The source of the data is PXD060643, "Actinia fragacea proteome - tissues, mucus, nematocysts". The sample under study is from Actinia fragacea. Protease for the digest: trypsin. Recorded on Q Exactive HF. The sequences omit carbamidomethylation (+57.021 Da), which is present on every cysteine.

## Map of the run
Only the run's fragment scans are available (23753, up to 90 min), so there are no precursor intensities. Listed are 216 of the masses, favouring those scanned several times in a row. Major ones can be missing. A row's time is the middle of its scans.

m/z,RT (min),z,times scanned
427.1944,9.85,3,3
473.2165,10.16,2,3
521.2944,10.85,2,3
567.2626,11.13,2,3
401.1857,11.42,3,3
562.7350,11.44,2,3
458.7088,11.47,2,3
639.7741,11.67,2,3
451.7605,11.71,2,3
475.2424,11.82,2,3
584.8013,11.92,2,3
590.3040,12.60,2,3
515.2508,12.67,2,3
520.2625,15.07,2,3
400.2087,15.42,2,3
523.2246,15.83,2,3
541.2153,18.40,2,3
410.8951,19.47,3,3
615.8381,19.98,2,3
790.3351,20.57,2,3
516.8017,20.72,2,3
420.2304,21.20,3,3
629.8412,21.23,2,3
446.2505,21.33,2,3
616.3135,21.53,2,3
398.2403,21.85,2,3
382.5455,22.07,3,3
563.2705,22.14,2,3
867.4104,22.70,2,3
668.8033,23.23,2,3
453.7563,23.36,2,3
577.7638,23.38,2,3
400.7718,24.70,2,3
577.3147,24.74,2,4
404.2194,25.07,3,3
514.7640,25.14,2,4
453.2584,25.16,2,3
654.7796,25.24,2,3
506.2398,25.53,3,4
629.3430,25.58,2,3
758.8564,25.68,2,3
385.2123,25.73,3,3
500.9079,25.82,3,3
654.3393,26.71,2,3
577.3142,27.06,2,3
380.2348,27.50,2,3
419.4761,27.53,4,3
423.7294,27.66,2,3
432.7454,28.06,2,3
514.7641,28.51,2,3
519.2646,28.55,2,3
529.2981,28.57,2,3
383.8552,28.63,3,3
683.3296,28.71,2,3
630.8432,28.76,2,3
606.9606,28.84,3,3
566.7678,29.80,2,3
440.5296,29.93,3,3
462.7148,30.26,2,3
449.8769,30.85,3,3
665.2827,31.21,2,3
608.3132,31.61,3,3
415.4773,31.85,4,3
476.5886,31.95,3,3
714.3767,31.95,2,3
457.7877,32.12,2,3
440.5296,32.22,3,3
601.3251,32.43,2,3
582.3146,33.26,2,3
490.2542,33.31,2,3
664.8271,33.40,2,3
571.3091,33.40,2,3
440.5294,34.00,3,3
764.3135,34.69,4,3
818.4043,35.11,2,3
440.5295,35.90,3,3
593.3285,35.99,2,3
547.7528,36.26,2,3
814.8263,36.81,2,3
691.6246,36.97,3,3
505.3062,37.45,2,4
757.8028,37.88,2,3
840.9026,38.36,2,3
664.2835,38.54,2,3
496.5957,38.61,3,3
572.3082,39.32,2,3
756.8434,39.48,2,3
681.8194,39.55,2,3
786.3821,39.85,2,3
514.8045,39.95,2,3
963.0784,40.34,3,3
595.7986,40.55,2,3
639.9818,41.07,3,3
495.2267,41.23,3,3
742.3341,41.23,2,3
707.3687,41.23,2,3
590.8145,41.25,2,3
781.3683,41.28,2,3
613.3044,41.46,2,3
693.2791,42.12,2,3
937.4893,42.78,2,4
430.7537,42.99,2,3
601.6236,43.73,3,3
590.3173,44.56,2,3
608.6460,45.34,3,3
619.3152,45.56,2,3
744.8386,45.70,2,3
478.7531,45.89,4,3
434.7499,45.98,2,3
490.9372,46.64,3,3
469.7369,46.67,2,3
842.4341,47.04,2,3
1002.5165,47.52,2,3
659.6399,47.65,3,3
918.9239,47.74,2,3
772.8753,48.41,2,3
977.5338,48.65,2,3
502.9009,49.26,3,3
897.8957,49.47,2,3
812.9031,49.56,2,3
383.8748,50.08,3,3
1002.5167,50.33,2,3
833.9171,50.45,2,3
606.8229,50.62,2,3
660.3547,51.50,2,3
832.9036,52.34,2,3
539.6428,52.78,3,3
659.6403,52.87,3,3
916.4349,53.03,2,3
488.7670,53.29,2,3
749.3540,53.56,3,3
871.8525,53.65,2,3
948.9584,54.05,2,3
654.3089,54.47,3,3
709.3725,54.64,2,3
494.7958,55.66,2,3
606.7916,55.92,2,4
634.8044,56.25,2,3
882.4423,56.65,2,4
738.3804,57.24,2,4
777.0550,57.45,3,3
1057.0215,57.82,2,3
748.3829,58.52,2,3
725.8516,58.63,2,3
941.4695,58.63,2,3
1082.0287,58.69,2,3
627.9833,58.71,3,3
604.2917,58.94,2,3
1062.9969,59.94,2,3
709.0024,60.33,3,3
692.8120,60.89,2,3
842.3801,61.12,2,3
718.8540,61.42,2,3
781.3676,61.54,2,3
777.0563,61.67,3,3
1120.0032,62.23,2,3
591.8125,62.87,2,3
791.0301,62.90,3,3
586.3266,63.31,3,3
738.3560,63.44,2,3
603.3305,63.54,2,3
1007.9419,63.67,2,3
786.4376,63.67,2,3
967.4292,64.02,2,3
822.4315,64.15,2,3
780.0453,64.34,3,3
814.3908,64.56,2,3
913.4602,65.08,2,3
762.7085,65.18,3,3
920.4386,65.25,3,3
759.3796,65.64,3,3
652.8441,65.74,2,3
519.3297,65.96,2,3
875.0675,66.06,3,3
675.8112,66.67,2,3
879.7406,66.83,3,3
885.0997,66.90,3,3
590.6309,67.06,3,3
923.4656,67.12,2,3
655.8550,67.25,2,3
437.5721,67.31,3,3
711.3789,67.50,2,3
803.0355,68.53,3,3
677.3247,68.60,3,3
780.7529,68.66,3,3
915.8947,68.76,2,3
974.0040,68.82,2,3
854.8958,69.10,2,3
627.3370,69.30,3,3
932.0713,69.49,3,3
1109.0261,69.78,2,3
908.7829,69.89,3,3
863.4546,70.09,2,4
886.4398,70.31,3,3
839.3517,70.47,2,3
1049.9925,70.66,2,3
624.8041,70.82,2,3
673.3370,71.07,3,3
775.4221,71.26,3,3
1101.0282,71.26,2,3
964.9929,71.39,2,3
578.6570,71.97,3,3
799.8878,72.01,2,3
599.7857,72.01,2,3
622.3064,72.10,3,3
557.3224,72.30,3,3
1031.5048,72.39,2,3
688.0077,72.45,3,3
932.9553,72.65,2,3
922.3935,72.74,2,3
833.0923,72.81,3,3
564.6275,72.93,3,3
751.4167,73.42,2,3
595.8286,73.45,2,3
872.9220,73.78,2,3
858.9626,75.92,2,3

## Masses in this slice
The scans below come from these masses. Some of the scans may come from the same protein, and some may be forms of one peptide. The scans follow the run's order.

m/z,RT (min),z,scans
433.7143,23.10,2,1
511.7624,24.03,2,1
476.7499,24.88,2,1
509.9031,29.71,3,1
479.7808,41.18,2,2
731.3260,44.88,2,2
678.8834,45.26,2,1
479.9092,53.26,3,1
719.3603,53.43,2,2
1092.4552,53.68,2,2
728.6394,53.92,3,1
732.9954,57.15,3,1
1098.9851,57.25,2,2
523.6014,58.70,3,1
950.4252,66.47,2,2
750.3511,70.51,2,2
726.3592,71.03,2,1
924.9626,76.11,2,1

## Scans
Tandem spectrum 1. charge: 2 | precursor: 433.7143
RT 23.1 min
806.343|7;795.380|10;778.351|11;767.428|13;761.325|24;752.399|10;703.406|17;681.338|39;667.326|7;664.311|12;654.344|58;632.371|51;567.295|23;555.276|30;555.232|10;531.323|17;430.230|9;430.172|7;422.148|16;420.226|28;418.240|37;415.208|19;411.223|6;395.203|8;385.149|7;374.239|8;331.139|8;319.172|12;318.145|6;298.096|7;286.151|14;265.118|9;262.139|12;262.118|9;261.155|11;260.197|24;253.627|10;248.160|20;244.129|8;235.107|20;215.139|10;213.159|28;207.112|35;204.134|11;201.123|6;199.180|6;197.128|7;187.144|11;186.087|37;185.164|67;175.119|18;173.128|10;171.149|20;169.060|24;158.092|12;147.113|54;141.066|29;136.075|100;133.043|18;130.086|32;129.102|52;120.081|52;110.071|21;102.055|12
Proposed peptides:
1) ANNFCLK (0.99)
From: Uncharacterized protein LOC116303434 isoform X1 (LOC116303434, A0A6P8IP60, Actinia tenebrosa)
Fragment annotation: imm. F 120.08 | y1-H2O 129.10 | y1-NH3 130.09 | imm. C(cam) 133.04 | y1 147.11 | a2 158.09 | b2-NH3 169.06 | b2 186.09 | y2 260.20 | y3 420.23 | internal NFC 422.15 | b4-NH3 430.17 | y4 567.30 | y5-NH3 664.31 | y5 681.34 | y6-NH3 778.35 | y6 795.38

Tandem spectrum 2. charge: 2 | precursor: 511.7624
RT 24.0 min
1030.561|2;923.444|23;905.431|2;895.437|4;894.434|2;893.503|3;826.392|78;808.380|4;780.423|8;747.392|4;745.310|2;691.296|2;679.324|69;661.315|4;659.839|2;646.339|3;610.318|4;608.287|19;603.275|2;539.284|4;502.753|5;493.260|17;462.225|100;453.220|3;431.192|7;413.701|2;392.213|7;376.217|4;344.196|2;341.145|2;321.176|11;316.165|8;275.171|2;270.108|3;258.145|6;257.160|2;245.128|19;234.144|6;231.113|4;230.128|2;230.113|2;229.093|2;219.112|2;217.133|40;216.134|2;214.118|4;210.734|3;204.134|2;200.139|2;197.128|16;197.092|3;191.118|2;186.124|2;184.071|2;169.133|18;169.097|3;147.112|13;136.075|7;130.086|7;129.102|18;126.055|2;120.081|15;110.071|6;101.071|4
Proposed peptides:
1) VPFADTASSK (0.99)
From: a variant or close relative of Uncharacterized protein LOC116307667 (LOC116307667, A0A6P8J2L5, Actinia tenebrosa)
Fragment annotation: imm. F 120.08 | y1-H2O 129.10 | y1-NH3 130.09 | y1 147.11 | a2 169.13 | internal FA-CO 191.12 | b2 197.13 | y2-H2O 216.13 | internal PF-CO 217.13 | internal FA 219.11 | y2 234.14 | internal PF 245.13 | internal PFA 316.17 | y3 321.18 | b3 344.20 | y4 392.21 | y8^2+ 413.70 | internal PFAD 431.19 | y9-H2O^2+ 453.22 | y9^2+ 462.23 | y5 493.26 | precursor-H2O^2+ 502.75 | internal PFADTA 603.28 | y6 608.29 | y7-H2O 661.32 | y7 679.32 | y8-H2O 808.38 | y8 826.39 | y9-H2O 905.43 | y9 923.44
Another precursor seems to contribute: VNNSSHLGLAYTQK (3+), giving b2 214.12 | y2 275.17 | y3 376.22 | y4 539.28 | y5 610.32 | y7 780.42 | y8 893.50 | y9 1030.56

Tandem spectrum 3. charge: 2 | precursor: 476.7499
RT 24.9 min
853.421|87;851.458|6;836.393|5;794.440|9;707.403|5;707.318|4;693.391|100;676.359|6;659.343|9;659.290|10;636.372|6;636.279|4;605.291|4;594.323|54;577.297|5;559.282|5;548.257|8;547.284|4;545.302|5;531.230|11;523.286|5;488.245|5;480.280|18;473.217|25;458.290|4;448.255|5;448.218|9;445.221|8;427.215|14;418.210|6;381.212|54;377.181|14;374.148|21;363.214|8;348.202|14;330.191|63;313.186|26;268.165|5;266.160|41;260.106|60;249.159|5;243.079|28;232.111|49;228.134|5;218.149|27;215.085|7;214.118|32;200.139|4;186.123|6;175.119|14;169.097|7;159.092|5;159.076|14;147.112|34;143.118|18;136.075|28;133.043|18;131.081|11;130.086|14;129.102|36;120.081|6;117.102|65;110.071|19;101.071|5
Proposed peptides:
1) VCVNVYAK (0.99)
From: Uncharacterized protein LOC116307667 (LOC116307667, A0A6P8J2L5, Actinia tenebrosa)
Fragment annotation: y1-H2O 129.10 | y1-NH3 130.09 | imm. C(cam) 133.04 | imm. Y 136.08 | y1 147.11 | internal VN-CO 186.12 | y2-H2O 200.14 | internal VN 214.12 | y2 218.15 | a2 232.11 | b2 260.11 | internal VNV 313.19 | internal CVN 374.15 | internal NVY 377.18 | y3 381.21 | y7^2+ 427.22 | a4 445.22 | internal NVYA 448.22 | b4 473.22 | y4 480.28 | y5-NH3 577.30 | y5 594.32 | y6-NH3 676.36 | y6 693.39 | y7-NH3 836.39 | y7 853.42
Another precursor seems to contribute: RVCDQLNIQER (3+), giving y1 175.12 | b4 531.23 | y4 545.30 | b5 659.29 | y5 659.34

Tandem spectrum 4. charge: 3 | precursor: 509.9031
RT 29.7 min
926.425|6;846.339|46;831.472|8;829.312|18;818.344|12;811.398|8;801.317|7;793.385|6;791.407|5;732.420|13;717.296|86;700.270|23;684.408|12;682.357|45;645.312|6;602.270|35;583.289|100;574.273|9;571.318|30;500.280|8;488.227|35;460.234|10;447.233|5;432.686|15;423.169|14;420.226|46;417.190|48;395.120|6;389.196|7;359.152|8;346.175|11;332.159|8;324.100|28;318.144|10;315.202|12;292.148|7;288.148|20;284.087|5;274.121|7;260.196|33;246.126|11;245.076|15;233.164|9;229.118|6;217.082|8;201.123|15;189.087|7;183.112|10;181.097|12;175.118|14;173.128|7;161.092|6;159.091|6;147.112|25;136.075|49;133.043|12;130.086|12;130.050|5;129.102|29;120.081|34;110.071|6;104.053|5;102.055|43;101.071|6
Proposed peptides:
1) RMEANDEVYCLK (0.99)
From: Uncharacterized protein LOC116303434 isoform X1 (LOC116303434, A0A6P8IP60, Actinia tenebrosa)
Fragment annotation: imm. E 102.06 | imm. M 104.05 | y1-H2O 129.10 | y1-NH3 130.09 | imm. C(cam) 133.04 | imm. Y 136.08 | y1 147.11 | internal EV-CO 201.12 | internal DE-CO 217.08 | internal EV 229.12 | internal DE 245.08 | internal CL-CO 246.13 | y2 260.20 | internal CL 274.12 | b2 288.15 | y4^2+ 292.15 | internal YC 324.10 | b6^2+ 359.15 | a3 389.20 | b3 417.19 | y3 420.23 | internal VYC 423.17 | a4 460.23 | b4 488.23 | a5 574.27 | y4 583.29 | b5 602.27 | y5 682.36 | b6-NH3 700.27 | b6 717.30 | y6-H2O 793.39 | y6 811.40 | a7 818.34 | b7-NH3 829.31 | b7 846.34 | y7 926.43

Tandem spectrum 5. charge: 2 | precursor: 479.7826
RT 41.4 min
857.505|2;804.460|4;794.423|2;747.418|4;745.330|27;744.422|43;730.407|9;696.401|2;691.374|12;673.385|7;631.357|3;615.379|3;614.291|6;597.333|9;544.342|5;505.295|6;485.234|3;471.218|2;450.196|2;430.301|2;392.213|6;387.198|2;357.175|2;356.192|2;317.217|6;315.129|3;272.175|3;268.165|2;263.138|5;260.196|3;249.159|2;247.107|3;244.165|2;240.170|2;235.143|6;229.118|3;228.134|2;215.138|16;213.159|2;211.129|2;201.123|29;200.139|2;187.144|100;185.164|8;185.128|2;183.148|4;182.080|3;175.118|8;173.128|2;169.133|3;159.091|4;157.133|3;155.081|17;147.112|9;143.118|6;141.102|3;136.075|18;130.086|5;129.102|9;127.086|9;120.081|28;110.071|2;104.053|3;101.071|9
Proposed peptides:
1) TLAENLGLK (0.99)
From: small monomeric GTPase (LOC116290993, A0A6P8HMU6, Actinia tenebrosa)
Fragment annotation: y1-H2O 129.10 | y1-NH3 130.09 | y1 147.11 | a2 187.14 | b2 215.14 | y2 260.20 | b3-H2O 268.17 | internal AEN 315.13 | y3 317.22 | internal ENL 357.18 | y4 430.30 | y5 544.34 | y6 673.39 | y7 744.42 | y8 857.51
Another precursor seems to contribute: GPIWLSSAK (2+), giving b2 155.08 | y4 392.21 | y5 505.30 | y6 691.37 | y7 804.46

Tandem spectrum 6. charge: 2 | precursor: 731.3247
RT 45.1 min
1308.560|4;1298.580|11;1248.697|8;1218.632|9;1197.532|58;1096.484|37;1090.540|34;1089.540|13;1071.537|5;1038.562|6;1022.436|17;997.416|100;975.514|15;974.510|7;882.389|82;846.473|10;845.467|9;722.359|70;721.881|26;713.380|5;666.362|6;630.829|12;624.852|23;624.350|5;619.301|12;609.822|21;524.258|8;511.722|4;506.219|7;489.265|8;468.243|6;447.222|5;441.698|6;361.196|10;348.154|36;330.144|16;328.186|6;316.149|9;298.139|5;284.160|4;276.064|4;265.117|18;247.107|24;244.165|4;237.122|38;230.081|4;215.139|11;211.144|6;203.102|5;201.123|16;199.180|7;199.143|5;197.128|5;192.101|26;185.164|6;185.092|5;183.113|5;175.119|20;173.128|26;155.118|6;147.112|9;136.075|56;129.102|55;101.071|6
Proposed peptides:
1) YTTVDCPTYWR (0.99)
From: Uncharacterized protein LOC116303434 isoform X1 (LOC116303434, A0A6P8IP60, Actinia tenebrosa)
Fragment annotation: imm. Y 136.08 | internal TV-CO 173.13 | y1 175.12 | internal TV-H2O 183.11 | internal TT-H2O 185.09 | internal TV 201.12 | internal TT 203.10 | a2 237.12 | b2-H2O 247.11 | b2 265.12 | internal DC 276.06 | internal TVD-H2O 298.14 | internal TVD 316.15 | b3-H2O 348.15 | y2 361.20 | y6^2+ 441.70 | b4-H2O 447.22 | y3 524.26 | y5 722.36 | y6 882.39 | y7 997.42 | y8 1096.48 | y9 1197.53 | y10 1298.58

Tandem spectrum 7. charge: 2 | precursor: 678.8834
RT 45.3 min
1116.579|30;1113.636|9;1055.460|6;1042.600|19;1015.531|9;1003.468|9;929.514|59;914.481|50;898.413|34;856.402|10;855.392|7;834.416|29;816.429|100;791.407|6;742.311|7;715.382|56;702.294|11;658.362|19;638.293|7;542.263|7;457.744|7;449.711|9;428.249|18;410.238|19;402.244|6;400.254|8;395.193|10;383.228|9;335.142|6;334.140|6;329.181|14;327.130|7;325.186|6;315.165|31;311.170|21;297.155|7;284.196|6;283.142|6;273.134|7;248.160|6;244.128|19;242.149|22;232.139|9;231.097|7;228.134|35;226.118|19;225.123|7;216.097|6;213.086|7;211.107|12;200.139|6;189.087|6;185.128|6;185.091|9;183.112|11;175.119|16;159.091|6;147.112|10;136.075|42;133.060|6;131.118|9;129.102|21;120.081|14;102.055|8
Proposed peptides:
1) GSVALITGGAQGIGR (0.99)
From: 15-hydroxyprostaglandin dehydrogenase [NAD(+)] (LOC116289812, A0A6P8HBU8, Actinia tenebrosa)
Fragment annotation: y1 175.12 | internal AL 185.13 | internal TGG 216.10 | b3-H2O 226.12 | internal GIG 228.13 | y2 232.14 | b3 244.13 | internal VAL 284.20 | b4-H2O 297.16 | b4 315.17 | internal ITGG 329.18 | a5 400.25 | y4 402.24 | b5-H2O 410.24 | b5 428.25 | y7 658.36 | y8 715.38 | y9 816.43 | y10 929.51 | y11 1042.60 | y12 1113.64

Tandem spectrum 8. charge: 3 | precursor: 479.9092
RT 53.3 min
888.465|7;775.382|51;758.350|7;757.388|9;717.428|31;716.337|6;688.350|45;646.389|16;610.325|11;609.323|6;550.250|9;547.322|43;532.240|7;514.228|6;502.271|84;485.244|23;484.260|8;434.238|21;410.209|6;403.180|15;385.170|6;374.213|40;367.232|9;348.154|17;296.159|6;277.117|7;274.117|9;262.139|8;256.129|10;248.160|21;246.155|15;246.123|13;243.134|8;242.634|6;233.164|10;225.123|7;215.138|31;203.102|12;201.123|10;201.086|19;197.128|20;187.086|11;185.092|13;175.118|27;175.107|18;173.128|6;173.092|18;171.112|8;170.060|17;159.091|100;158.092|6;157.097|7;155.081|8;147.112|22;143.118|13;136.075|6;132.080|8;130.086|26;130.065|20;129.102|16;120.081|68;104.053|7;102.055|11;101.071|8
Proposed peptides:
1) TTAEFLSWQQAR (0.99)
From: Uncharacterized protein LOC116303434 isoform X1 (LOC116303434, A0A6P8IP60, Actinia tenebrosa)
Fragment annotation: imm. Q 101.07 | imm. E 102.06 | imm. F 120.08 | internal TA-H2O 155.08 | y1-NH3 158.09 | imm. W 159.09 | internal TA 173.09 | internal LS-CO 173.13 | a2 175.11 | y1 175.12 | b2-H2O 185.09 | internal AE 201.09 | internal LS 201.12 | b2 203.10 | internal SW-CO 246.12 | y2 246.16 | b3-H2O 256.13 | internal SW 274.12 | internal EF 277.12 | internal AEF 348.15 | y3 374.21 | b4-H2O 385.17 | b4 403.18 | y4-H2O 484.26 | y4-NH3 485.24 | y4 502.27 | b5-H2O 532.24 | b5 550.25 | y5 688.35 | y6-NH3 758.35 | y6 775.38 | y7 888.47

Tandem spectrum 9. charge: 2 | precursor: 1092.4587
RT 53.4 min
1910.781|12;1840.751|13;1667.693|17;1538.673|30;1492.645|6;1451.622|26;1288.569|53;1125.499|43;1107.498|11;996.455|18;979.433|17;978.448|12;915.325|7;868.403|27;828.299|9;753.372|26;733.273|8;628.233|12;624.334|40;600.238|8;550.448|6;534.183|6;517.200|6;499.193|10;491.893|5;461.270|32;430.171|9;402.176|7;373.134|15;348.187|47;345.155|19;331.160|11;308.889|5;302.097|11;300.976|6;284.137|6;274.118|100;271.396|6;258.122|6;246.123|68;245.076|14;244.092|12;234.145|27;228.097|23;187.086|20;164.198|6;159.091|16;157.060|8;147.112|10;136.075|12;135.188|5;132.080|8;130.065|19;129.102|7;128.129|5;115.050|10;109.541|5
Proposed peptides:
1) SWAGDESYYEQDEYLNSK (0.99)
From: Uncharacterized protein LOC116303434 isoform X1 (LOC116303434, A0A6P8IP60, Actinia tenebrosa)
Fragment annotation: y1-H2O 129.10 | imm. Y 136.08 | y1 147.11 | imm. W 159.09 | y2 234.15 | internal QD 244.09 | internal DE 245.08 | a2 246.12 | internal WA 258.12 | b2 274.12 | internal GDE 302.10 | y3-NH3 331.16 | b3 345.16 | y3 348.19 | internal EQD 373.13 | b4 402.18 | internal WAGD 430.17 | y4 461.27 | b5-H2O 499.19 | b5 517.20 | y5 624.33 | b6-H2O 628.23 | b7 733.27 | y6 753.37 | y7 868.40 | y8-H2O 978.45 | y8-NH3 979.43 | y8 996.46 | y9-H2O 1107.50 | y9 1125.50 | y10 1288.57 | y11 1451.62 | y12 1538.67 | y13 1667.69 | y16 1910.78

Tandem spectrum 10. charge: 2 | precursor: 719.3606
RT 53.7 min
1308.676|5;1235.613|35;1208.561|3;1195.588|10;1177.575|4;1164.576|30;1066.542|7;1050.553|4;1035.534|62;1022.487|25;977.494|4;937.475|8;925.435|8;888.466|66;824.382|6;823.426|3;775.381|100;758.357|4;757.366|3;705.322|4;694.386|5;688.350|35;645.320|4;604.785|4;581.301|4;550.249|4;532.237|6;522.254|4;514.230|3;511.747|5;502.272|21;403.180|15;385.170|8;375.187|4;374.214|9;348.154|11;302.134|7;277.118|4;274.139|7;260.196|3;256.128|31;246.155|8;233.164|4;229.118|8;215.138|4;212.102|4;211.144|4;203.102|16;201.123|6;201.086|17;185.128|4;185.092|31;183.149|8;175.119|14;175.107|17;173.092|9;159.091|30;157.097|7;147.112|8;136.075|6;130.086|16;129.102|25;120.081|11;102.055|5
Same neutral mass as scan 8, at another charge and at about the same time. Shared peaks include scan 8's b5, y1, y2, y3, y4, y5, y6 and y7.
Proposed peptides:
1) TTAEFLSWQQAR (0.99)
From: Uncharacterized protein LOC116303434 isoform X1 (LOC116303434, A0A6P8IP60, Actinia tenebrosa)
Fragment annotation: imm. E 102.06 | imm. F 120.08 | imm. W 159.09 | internal TA 173.09 | a2 175.11 | y1 175.12 | b2-H2O 185.09 | internal AE 201.09 | internal LS 201.12 | b2 203.10 | y2 246.16 | b3-H2O 256.13 | b3 274.14 | internal EF 277.12 | internal TAE 302.13 | internal AEF 348.15 | y3 374.21 | a4 375.19 | b4-H2O 385.17 | b4 403.18 | y4 502.27 | a5 522.25 | b5-H2O 532.24 | b5 550.25 | b6-H2O 645.32 | y5 688.35 | y6-H2O 757.37 | y6-NH3 758.36 | y6 775.38 | y7 888.47 | y8 1035.53 | y9 1164.58 | y10 1235.61

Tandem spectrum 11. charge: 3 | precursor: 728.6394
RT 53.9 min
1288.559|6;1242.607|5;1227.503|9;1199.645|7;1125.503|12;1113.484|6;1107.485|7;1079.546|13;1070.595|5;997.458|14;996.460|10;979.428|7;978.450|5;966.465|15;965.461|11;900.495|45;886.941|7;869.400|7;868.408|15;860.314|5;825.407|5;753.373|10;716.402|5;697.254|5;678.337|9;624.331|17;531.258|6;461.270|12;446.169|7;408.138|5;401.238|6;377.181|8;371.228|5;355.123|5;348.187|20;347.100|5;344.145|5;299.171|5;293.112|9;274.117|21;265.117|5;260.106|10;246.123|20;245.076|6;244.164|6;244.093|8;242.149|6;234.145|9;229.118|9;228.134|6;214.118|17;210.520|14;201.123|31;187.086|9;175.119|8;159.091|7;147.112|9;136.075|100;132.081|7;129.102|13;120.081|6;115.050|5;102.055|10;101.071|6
The same neutral mass as scan 9, in a different charge state and at about the same time. Shared peaks include that scan's y3, y4, y5, y6, y7, y8, y9 and y10.
Proposed peptides:
1) SWAGDESYYEQDEYLNSK (0.99)
From: Uncharacterized protein LOC116303434 isoform X1 (LOC116303434, A0A6P8IP60, Actinia tenebrosa)
Fragment annotation: imm. Q 101.07 | imm. E 102.06 | y1-H2O 129.10 | imm. Y 136.08 | y1 147.11 | imm. W 159.09 | internal LN 228.13 | y2 234.15 | internal QD 244.09 | internal DE 245.08 | a2 246.12 | internal YE-CO 265.12 | b2 274.12 | internal YE 293.11 | y3 348.19 | internal DEY 408.14 | y4 461.27 | y5 624.33 | y6 753.37 | y7 868.41 | y8-H2O 978.45 | y8-NH3 979.43 | y8 996.46 | y9-H2O 1107.49 | y9 1125.50 | y10 1288.56

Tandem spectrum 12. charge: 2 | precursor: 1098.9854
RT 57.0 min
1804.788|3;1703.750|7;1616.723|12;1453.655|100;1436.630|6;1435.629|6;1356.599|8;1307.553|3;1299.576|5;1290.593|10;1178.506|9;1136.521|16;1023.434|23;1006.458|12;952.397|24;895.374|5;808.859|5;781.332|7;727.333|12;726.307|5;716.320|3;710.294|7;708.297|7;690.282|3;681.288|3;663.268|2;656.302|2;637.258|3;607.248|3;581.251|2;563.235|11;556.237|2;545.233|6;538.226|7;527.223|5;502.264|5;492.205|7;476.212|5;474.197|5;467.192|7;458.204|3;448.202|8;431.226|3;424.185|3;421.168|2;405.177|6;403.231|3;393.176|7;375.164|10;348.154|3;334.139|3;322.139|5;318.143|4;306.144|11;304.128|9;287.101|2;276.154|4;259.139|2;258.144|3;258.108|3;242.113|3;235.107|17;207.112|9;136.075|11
Proposed peptides:
1) AYASTSYPGYLAGNAFDGDEK (0.99)
From: Uncharacterized protein LOC116303434 isoform X1 (LOC116303434, A0A6P8IP60, Actinia tenebrosa)
Fragment annotation: imm. Y 136.08 | a2 207.11 | b2 235.11 | y2-H2O 258.14 | y2 276.15 | internal YAS-H2O 304.13 | b3 306.14 | internal YPG 318.14 | internal YAS 322.14 | internal AFD 334.14 | internal SYP 348.15 | b4-H2O 375.16 | b4 393.18 | internal SYPG 405.18 | internal PGYL 431.23 | y4 448.20 | b5-H2O 476.21 | internal PGYLA 502.26 | b6 581.25 | y6 710.29 | b7-H2O 726.31 | y14^2+ 727.33 | y7 781.33 | y15^2+ 808.86 | y8 895.37 | y9 952.40 | y10 1023.43 | y11 1136.52 | y12 1299.58 | y13 1356.60 | y14-H2O 1435.63 | y14-NH3 1436.63 | y14 1453.66 | y15 1616.72 | y16 1703.75 | y17 1804.79

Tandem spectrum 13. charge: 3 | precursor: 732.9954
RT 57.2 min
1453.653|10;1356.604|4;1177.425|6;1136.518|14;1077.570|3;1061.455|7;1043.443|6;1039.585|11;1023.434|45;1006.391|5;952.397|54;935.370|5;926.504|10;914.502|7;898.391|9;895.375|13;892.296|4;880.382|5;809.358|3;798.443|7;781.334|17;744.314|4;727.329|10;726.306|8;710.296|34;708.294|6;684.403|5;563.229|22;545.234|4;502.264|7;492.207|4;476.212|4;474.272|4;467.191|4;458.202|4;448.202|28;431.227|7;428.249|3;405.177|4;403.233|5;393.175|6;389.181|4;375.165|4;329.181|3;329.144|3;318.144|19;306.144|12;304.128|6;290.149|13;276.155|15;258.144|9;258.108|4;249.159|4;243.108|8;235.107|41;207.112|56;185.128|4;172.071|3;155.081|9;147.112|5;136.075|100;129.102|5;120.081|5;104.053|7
Same neutral mass as scan 12, in a different charge state and at about the same time. Recurring here: that scan's y7, y8, y9, y10, y11, y13, y14 and y14^2+.
Proposed peptides:
1) AYASTSYPGYLAGNAFDGDEK (0.99)
From: Uncharacterized protein LOC116303434 isoform X1 (LOC116303434, A0A6P8IP60, Actinia tenebrosa)
Fragment annotation: imm. F 120.08 | y1-H2O 129.10 | imm. Y 136.08 | y1 147.11 | internal PG 155.08 | internal GN 172.07 | internal LA 185.13 | a2 207.11 | b2 235.11 | internal AGN 243.11 | y2-H2O 258.14 | y2 276.16 | b3 306.14 | internal YPG 318.14 | b4-H2O 375.17 | b4 393.18 | internal SYPG 405.18 | internal PGYL 431.23 | y4 448.20 | b5-H2O 476.21 | internal PGYLA 502.26 | y5 563.23 | y6 710.30 | b7-H2O 726.31 | y14^2+ 727.33 | b7 744.31 | y7 781.33 | b9-H2O 880.38 | y8 895.38 | b9 898.39 | y9-NH3 935.37 | y9 952.40 | y10 1023.43 | b10-H2O 1043.44 | b10 1061.46 | y11 1136.52 | y13 1356.60 | y14 1453.65

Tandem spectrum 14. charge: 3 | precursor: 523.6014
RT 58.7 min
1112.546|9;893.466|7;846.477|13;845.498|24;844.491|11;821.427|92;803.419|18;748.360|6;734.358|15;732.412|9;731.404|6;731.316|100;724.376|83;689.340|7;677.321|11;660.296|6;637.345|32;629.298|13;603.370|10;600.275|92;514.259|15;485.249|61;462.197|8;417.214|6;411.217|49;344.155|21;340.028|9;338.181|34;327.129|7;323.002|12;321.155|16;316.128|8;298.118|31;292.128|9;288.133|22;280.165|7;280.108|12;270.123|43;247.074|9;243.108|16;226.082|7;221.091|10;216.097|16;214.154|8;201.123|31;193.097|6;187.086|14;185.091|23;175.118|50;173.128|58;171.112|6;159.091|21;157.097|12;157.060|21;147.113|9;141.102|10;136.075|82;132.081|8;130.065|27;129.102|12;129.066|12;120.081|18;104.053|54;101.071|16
Proposed peptides:
1) TNQIGYAPSIWYR (0.99)
From: Uncharacterized protein LOC116307667 (LOC116307667, A0A6P8J2L5, Actinia tenebrosa)
Fragment annotation: imm. Q 101.07 | imm. Y 136.08 | imm. W 159.09 | y1 175.12 | b2 216.10 | internal GYA 292.13 | y2-NH3 321.16 | b3-NH3 327.13 | y2 338.18 | b3 344.16 | y6^2+ 411.22 | b5 514.26 | y4 637.35 | b6-NH3 660.30 | b6 677.32 | y5 724.38 | b7 748.36 | y6-H2O 803.42 | y6 821.43 | y9 1112.55

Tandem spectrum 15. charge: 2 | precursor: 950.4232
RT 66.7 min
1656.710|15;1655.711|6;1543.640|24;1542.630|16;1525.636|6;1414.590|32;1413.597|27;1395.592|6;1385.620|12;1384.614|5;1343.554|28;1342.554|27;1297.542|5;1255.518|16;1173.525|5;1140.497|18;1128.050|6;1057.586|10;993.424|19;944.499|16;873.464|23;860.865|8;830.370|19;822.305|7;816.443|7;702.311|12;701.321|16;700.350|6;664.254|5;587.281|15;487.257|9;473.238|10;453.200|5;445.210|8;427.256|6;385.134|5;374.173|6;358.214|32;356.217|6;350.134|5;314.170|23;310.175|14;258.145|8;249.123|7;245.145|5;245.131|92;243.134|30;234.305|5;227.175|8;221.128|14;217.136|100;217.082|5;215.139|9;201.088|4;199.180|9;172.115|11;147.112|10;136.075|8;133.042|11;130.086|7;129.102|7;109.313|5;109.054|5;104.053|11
Proposed peptides:
1) MLLEASDFYENNYYK (0.99)
From: Uncharacterized protein LOC116303434 isoform X1 (LOC116303434, A0A6P8IP60, Actinia tenebrosa)
Fragment annotation: imm. M 104.05 | y1-H2O 129.10 | y1-NH3 130.09 | imm. Y 136.08 | y1 147.11 | internal LL-CO 199.18 | internal EA 201.09 | internal LE-CO 215.14 | a2 217.14 | internal LL 227.18 | internal LE 243.13 | b2 245.13 | y2 310.18 | internal LEA 314.17 | internal SDF 350.13 | internal LLE 356.22 | b3 358.21 | internal LLEA 427.26 | y3 473.24 | b4 487.26 | y4 587.28 | y5 701.32 | y6 830.37 | y7 993.42 | y8 1140.50 | y9 1255.52 | y10 1342.55 | y10 isotope 1343.55 | y11-H2O 1395.59 | y11 1413.60 | y11 isotope 1414.59 | y12 1542.63 | y12 isotope 1543.64 | y13 1655.71

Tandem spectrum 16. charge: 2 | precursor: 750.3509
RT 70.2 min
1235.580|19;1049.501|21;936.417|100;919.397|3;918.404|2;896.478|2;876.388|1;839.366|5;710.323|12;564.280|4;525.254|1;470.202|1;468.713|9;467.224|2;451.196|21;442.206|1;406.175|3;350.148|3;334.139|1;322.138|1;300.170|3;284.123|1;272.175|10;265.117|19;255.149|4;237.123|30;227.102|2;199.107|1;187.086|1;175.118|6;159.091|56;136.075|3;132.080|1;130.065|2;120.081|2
Proposed peptides:
1) TYWLPEGWYER (0.99)
From: Uncharacterized protein LOC116303434 isoform X1 (LOC116303434, A0A6P8IP60, Actinia tenebrosa)
Fragment annotation: imm. Y 136.08 | imm. W 159.09 | y1 175.12 | internal PE-CO 199.11 | internal PE 227.10 | a2 237.12 | b2 265.12 | internal WL-CO 272.18 | internal PEG 284.12 | internal WL 300.17 | internal YW 350.15 | b3 451.20 | y3 467.22 | y7^2+ 468.71 | internal PEGW 470.20 | y8^2+ 525.25 | b4 564.28 | y5 710.32 | y6 839.37 | y7-H2O 918.40 | y7-NH3 919.40 | y7 936.42 | y8 1049.50 | y9 1235.58

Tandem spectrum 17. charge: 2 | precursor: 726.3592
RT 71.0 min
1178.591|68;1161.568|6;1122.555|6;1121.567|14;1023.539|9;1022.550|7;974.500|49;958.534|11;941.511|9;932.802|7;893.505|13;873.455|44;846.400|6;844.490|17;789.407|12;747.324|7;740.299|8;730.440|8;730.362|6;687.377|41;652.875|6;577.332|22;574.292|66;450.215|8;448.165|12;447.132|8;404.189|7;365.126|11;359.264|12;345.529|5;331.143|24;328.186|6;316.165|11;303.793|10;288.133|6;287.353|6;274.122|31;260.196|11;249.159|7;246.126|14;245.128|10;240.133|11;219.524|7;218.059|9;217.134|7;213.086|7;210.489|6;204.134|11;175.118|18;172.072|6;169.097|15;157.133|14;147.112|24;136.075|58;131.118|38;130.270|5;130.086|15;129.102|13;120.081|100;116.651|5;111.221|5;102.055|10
Proposed peptides:
1) LCGFTWIGLNDR (0.99)
From: Uncharacterized protein LOC116303434 isoform X1 (LOC116303434, A0A6P8IP60, Actinia tenebrosa)
Fragment annotation: imm. F 120.08 | y1 175.12 | internal CG 218.06 | a2 246.13 | b2 274.12 | internal TW 288.13 | b3 331.14 | internal CGF 365.13 | y3 404.19 | y5 574.29 | y6 687.38 | b6-H2O 747.32 | y7 873.46 | y8 974.50 | y9 1121.57 | y10-NH3 1161.57 | y10 1178.59
Another precursor seems to contribute: FPALEYTVNVLGK (2+), giving y1 147.11 | y2 204.13 | b2 245.13 | b3 316.17 | y7 730.44 | y8 893.51 | y9 1022.55

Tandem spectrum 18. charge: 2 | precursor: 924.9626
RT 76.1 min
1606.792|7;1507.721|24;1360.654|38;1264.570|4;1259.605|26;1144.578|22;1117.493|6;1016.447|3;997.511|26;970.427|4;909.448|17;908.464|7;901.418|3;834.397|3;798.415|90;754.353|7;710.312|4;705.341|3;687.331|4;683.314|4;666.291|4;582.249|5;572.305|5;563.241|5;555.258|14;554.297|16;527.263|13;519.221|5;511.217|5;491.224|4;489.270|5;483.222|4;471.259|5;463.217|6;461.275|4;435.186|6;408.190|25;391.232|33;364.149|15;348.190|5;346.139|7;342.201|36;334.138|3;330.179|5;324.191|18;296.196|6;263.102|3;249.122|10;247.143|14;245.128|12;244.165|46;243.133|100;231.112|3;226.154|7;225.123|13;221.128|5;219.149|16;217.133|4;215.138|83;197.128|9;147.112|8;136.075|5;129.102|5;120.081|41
Proposed peptides:
1) EIVFTDFAQPFYFPK (0.99)
From: Uncharacterized protein LOC116307667 (LOC116307667, A0A6P8J2L5, Actinia tenebrosa)
Fragment annotation: imm. F 120.08 | y1-H2O 129.10 | imm. Y 136.08 | y1 147.11 | a2 215.14 | internal PF-CO 217.13 | internal VF-CO 219.15 | internal FT-CO 221.13 | b2-H2O 225.12 | y2-H2O 226.15 | internal FT-H2O 231.11 | b2 243.13 | y2 244.17 | internal PF 245.13 | internal VF 247.14 | internal FT 249.12 | internal DF 263.10 | b3-H2O 324.19 | internal VFT-H2O 330.18 | internal DFA 334.14 | b3 342.20 | internal FTD-H2O 346.14 | internal VFT 348.19 | internal FTD 364.15 | y3 391.23 | internal PFY 408.19 | internal TDFA 435.19 | a4 461.28 | internal VFTD 463.22 | b4-H2O 471.26 | b4 489.27 | internal FTDF 511.22 | y4 554.30 | internal PFYF 555.26 | b5-H2O 572.31 | b6-H2O 687.33 | b6 705.34 | y6 798.42 | b7-H2O 834.40 | y7-NH3 909.45 | y8 997.51 | y9 1144.58 | y10 1259.61 | y11 1360.65 | y12 1507.72 | y13 1606.79

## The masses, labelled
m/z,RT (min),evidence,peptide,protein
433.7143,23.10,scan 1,ANNFCLK,Uncharacterized protein LOC116303434 isoform X1 (A0A6P8IP60)
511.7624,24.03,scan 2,VPFADTASSK,a variant or close relative of Uncharacterized protein LOC116307667 (A0A6P8J2L5)
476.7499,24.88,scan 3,VCVNVYAK,Uncharacterized protein LOC116307667 (A0A6P8J2L5)
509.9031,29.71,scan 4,RMEANDEVYCLK,Uncharacterized protein LOC116303434 isoform X1 (A0A6P8IP60)
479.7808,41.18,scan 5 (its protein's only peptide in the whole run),TLAENLGLK,small monomeric GTPase (A0A6P8HMU6) (rests on one peptide)
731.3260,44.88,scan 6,YTTVDCPTYWR,Uncharacterized protein LOC116303434 isoform X1 (A0A6P8IP60)
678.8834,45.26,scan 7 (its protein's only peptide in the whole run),GSVALITGGAQGIGR,15-hydroxyprostaglandin dehydrogenase [NAD(+)] (A0A6P8HBU8) (rests on one peptide)
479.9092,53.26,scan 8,TTAEFLSWQQAR,Uncharacterized protein LOC116303434 isoform X1 (A0A6P8IP60)
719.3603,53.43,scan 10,TTAEFLSWQQAR,Uncharacterized protein LOC116303434 isoform X1 (A0A6P8IP60)
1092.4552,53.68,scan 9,SWAGDESYYEQDEYLNSK,Uncharacterized protein LOC116303434 isoform X1 (A0A6P8IP60)
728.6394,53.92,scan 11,SWAGDESYYEQDEYLNSK,Uncharacterized protein LOC116303434 isoform X1 (A0A6P8IP60)
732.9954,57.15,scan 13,AYASTSYPGYLAGNAFDGDEK,Uncharacterized protein LOC116303434 isoform X1 (A0A6P8IP60)
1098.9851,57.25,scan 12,AYASTSYPGYLAGNAFDGDEK,Uncharacterized protein LOC116303434 isoform X1 (A0A6P8IP60)
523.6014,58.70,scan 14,TNQIGYAPSIWYR,Uncharacterized protein LOC116307667 (A0A6P8J2L5)
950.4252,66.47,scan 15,MLLEASDFYENNYYK,Uncharacterized protein LOC116303434 isoform X1 (A0A6P8IP60)
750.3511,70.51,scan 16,TYWLPEGWYER,Uncharacterized protein LOC116303434 isoform X1 (A0A6P8IP60)
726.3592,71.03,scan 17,LCGFTWIGLNDR,Uncharacterized protein LOC116303434 isoform X1 (A0A6P8IP60)
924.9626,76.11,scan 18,EIVFTDFAQPFYFPK,Uncharacterized protein LOC116307667 (A0A6P8J2L5)

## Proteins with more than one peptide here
- Scans 1, 4, 6, 8, 9, 10, 11, 12, 13, 15, 16 and 17: 9 peptides of Uncharacterized protein LOC116303434 isoform X1 (LOC116303434, A0A6P8IP60, Actinia tenebrosa). These scans cover residues 279-285, 357-388, 424-438, 453-487, 515-526 and 544-561 of its 720 residues.
- Scans 2, 3, 14 and 18: 4 peptides of Uncharacterized protein LOC116307667 (LOC116307667, A0A6P8J2L5, Actinia tenebrosa) or of its close relatives.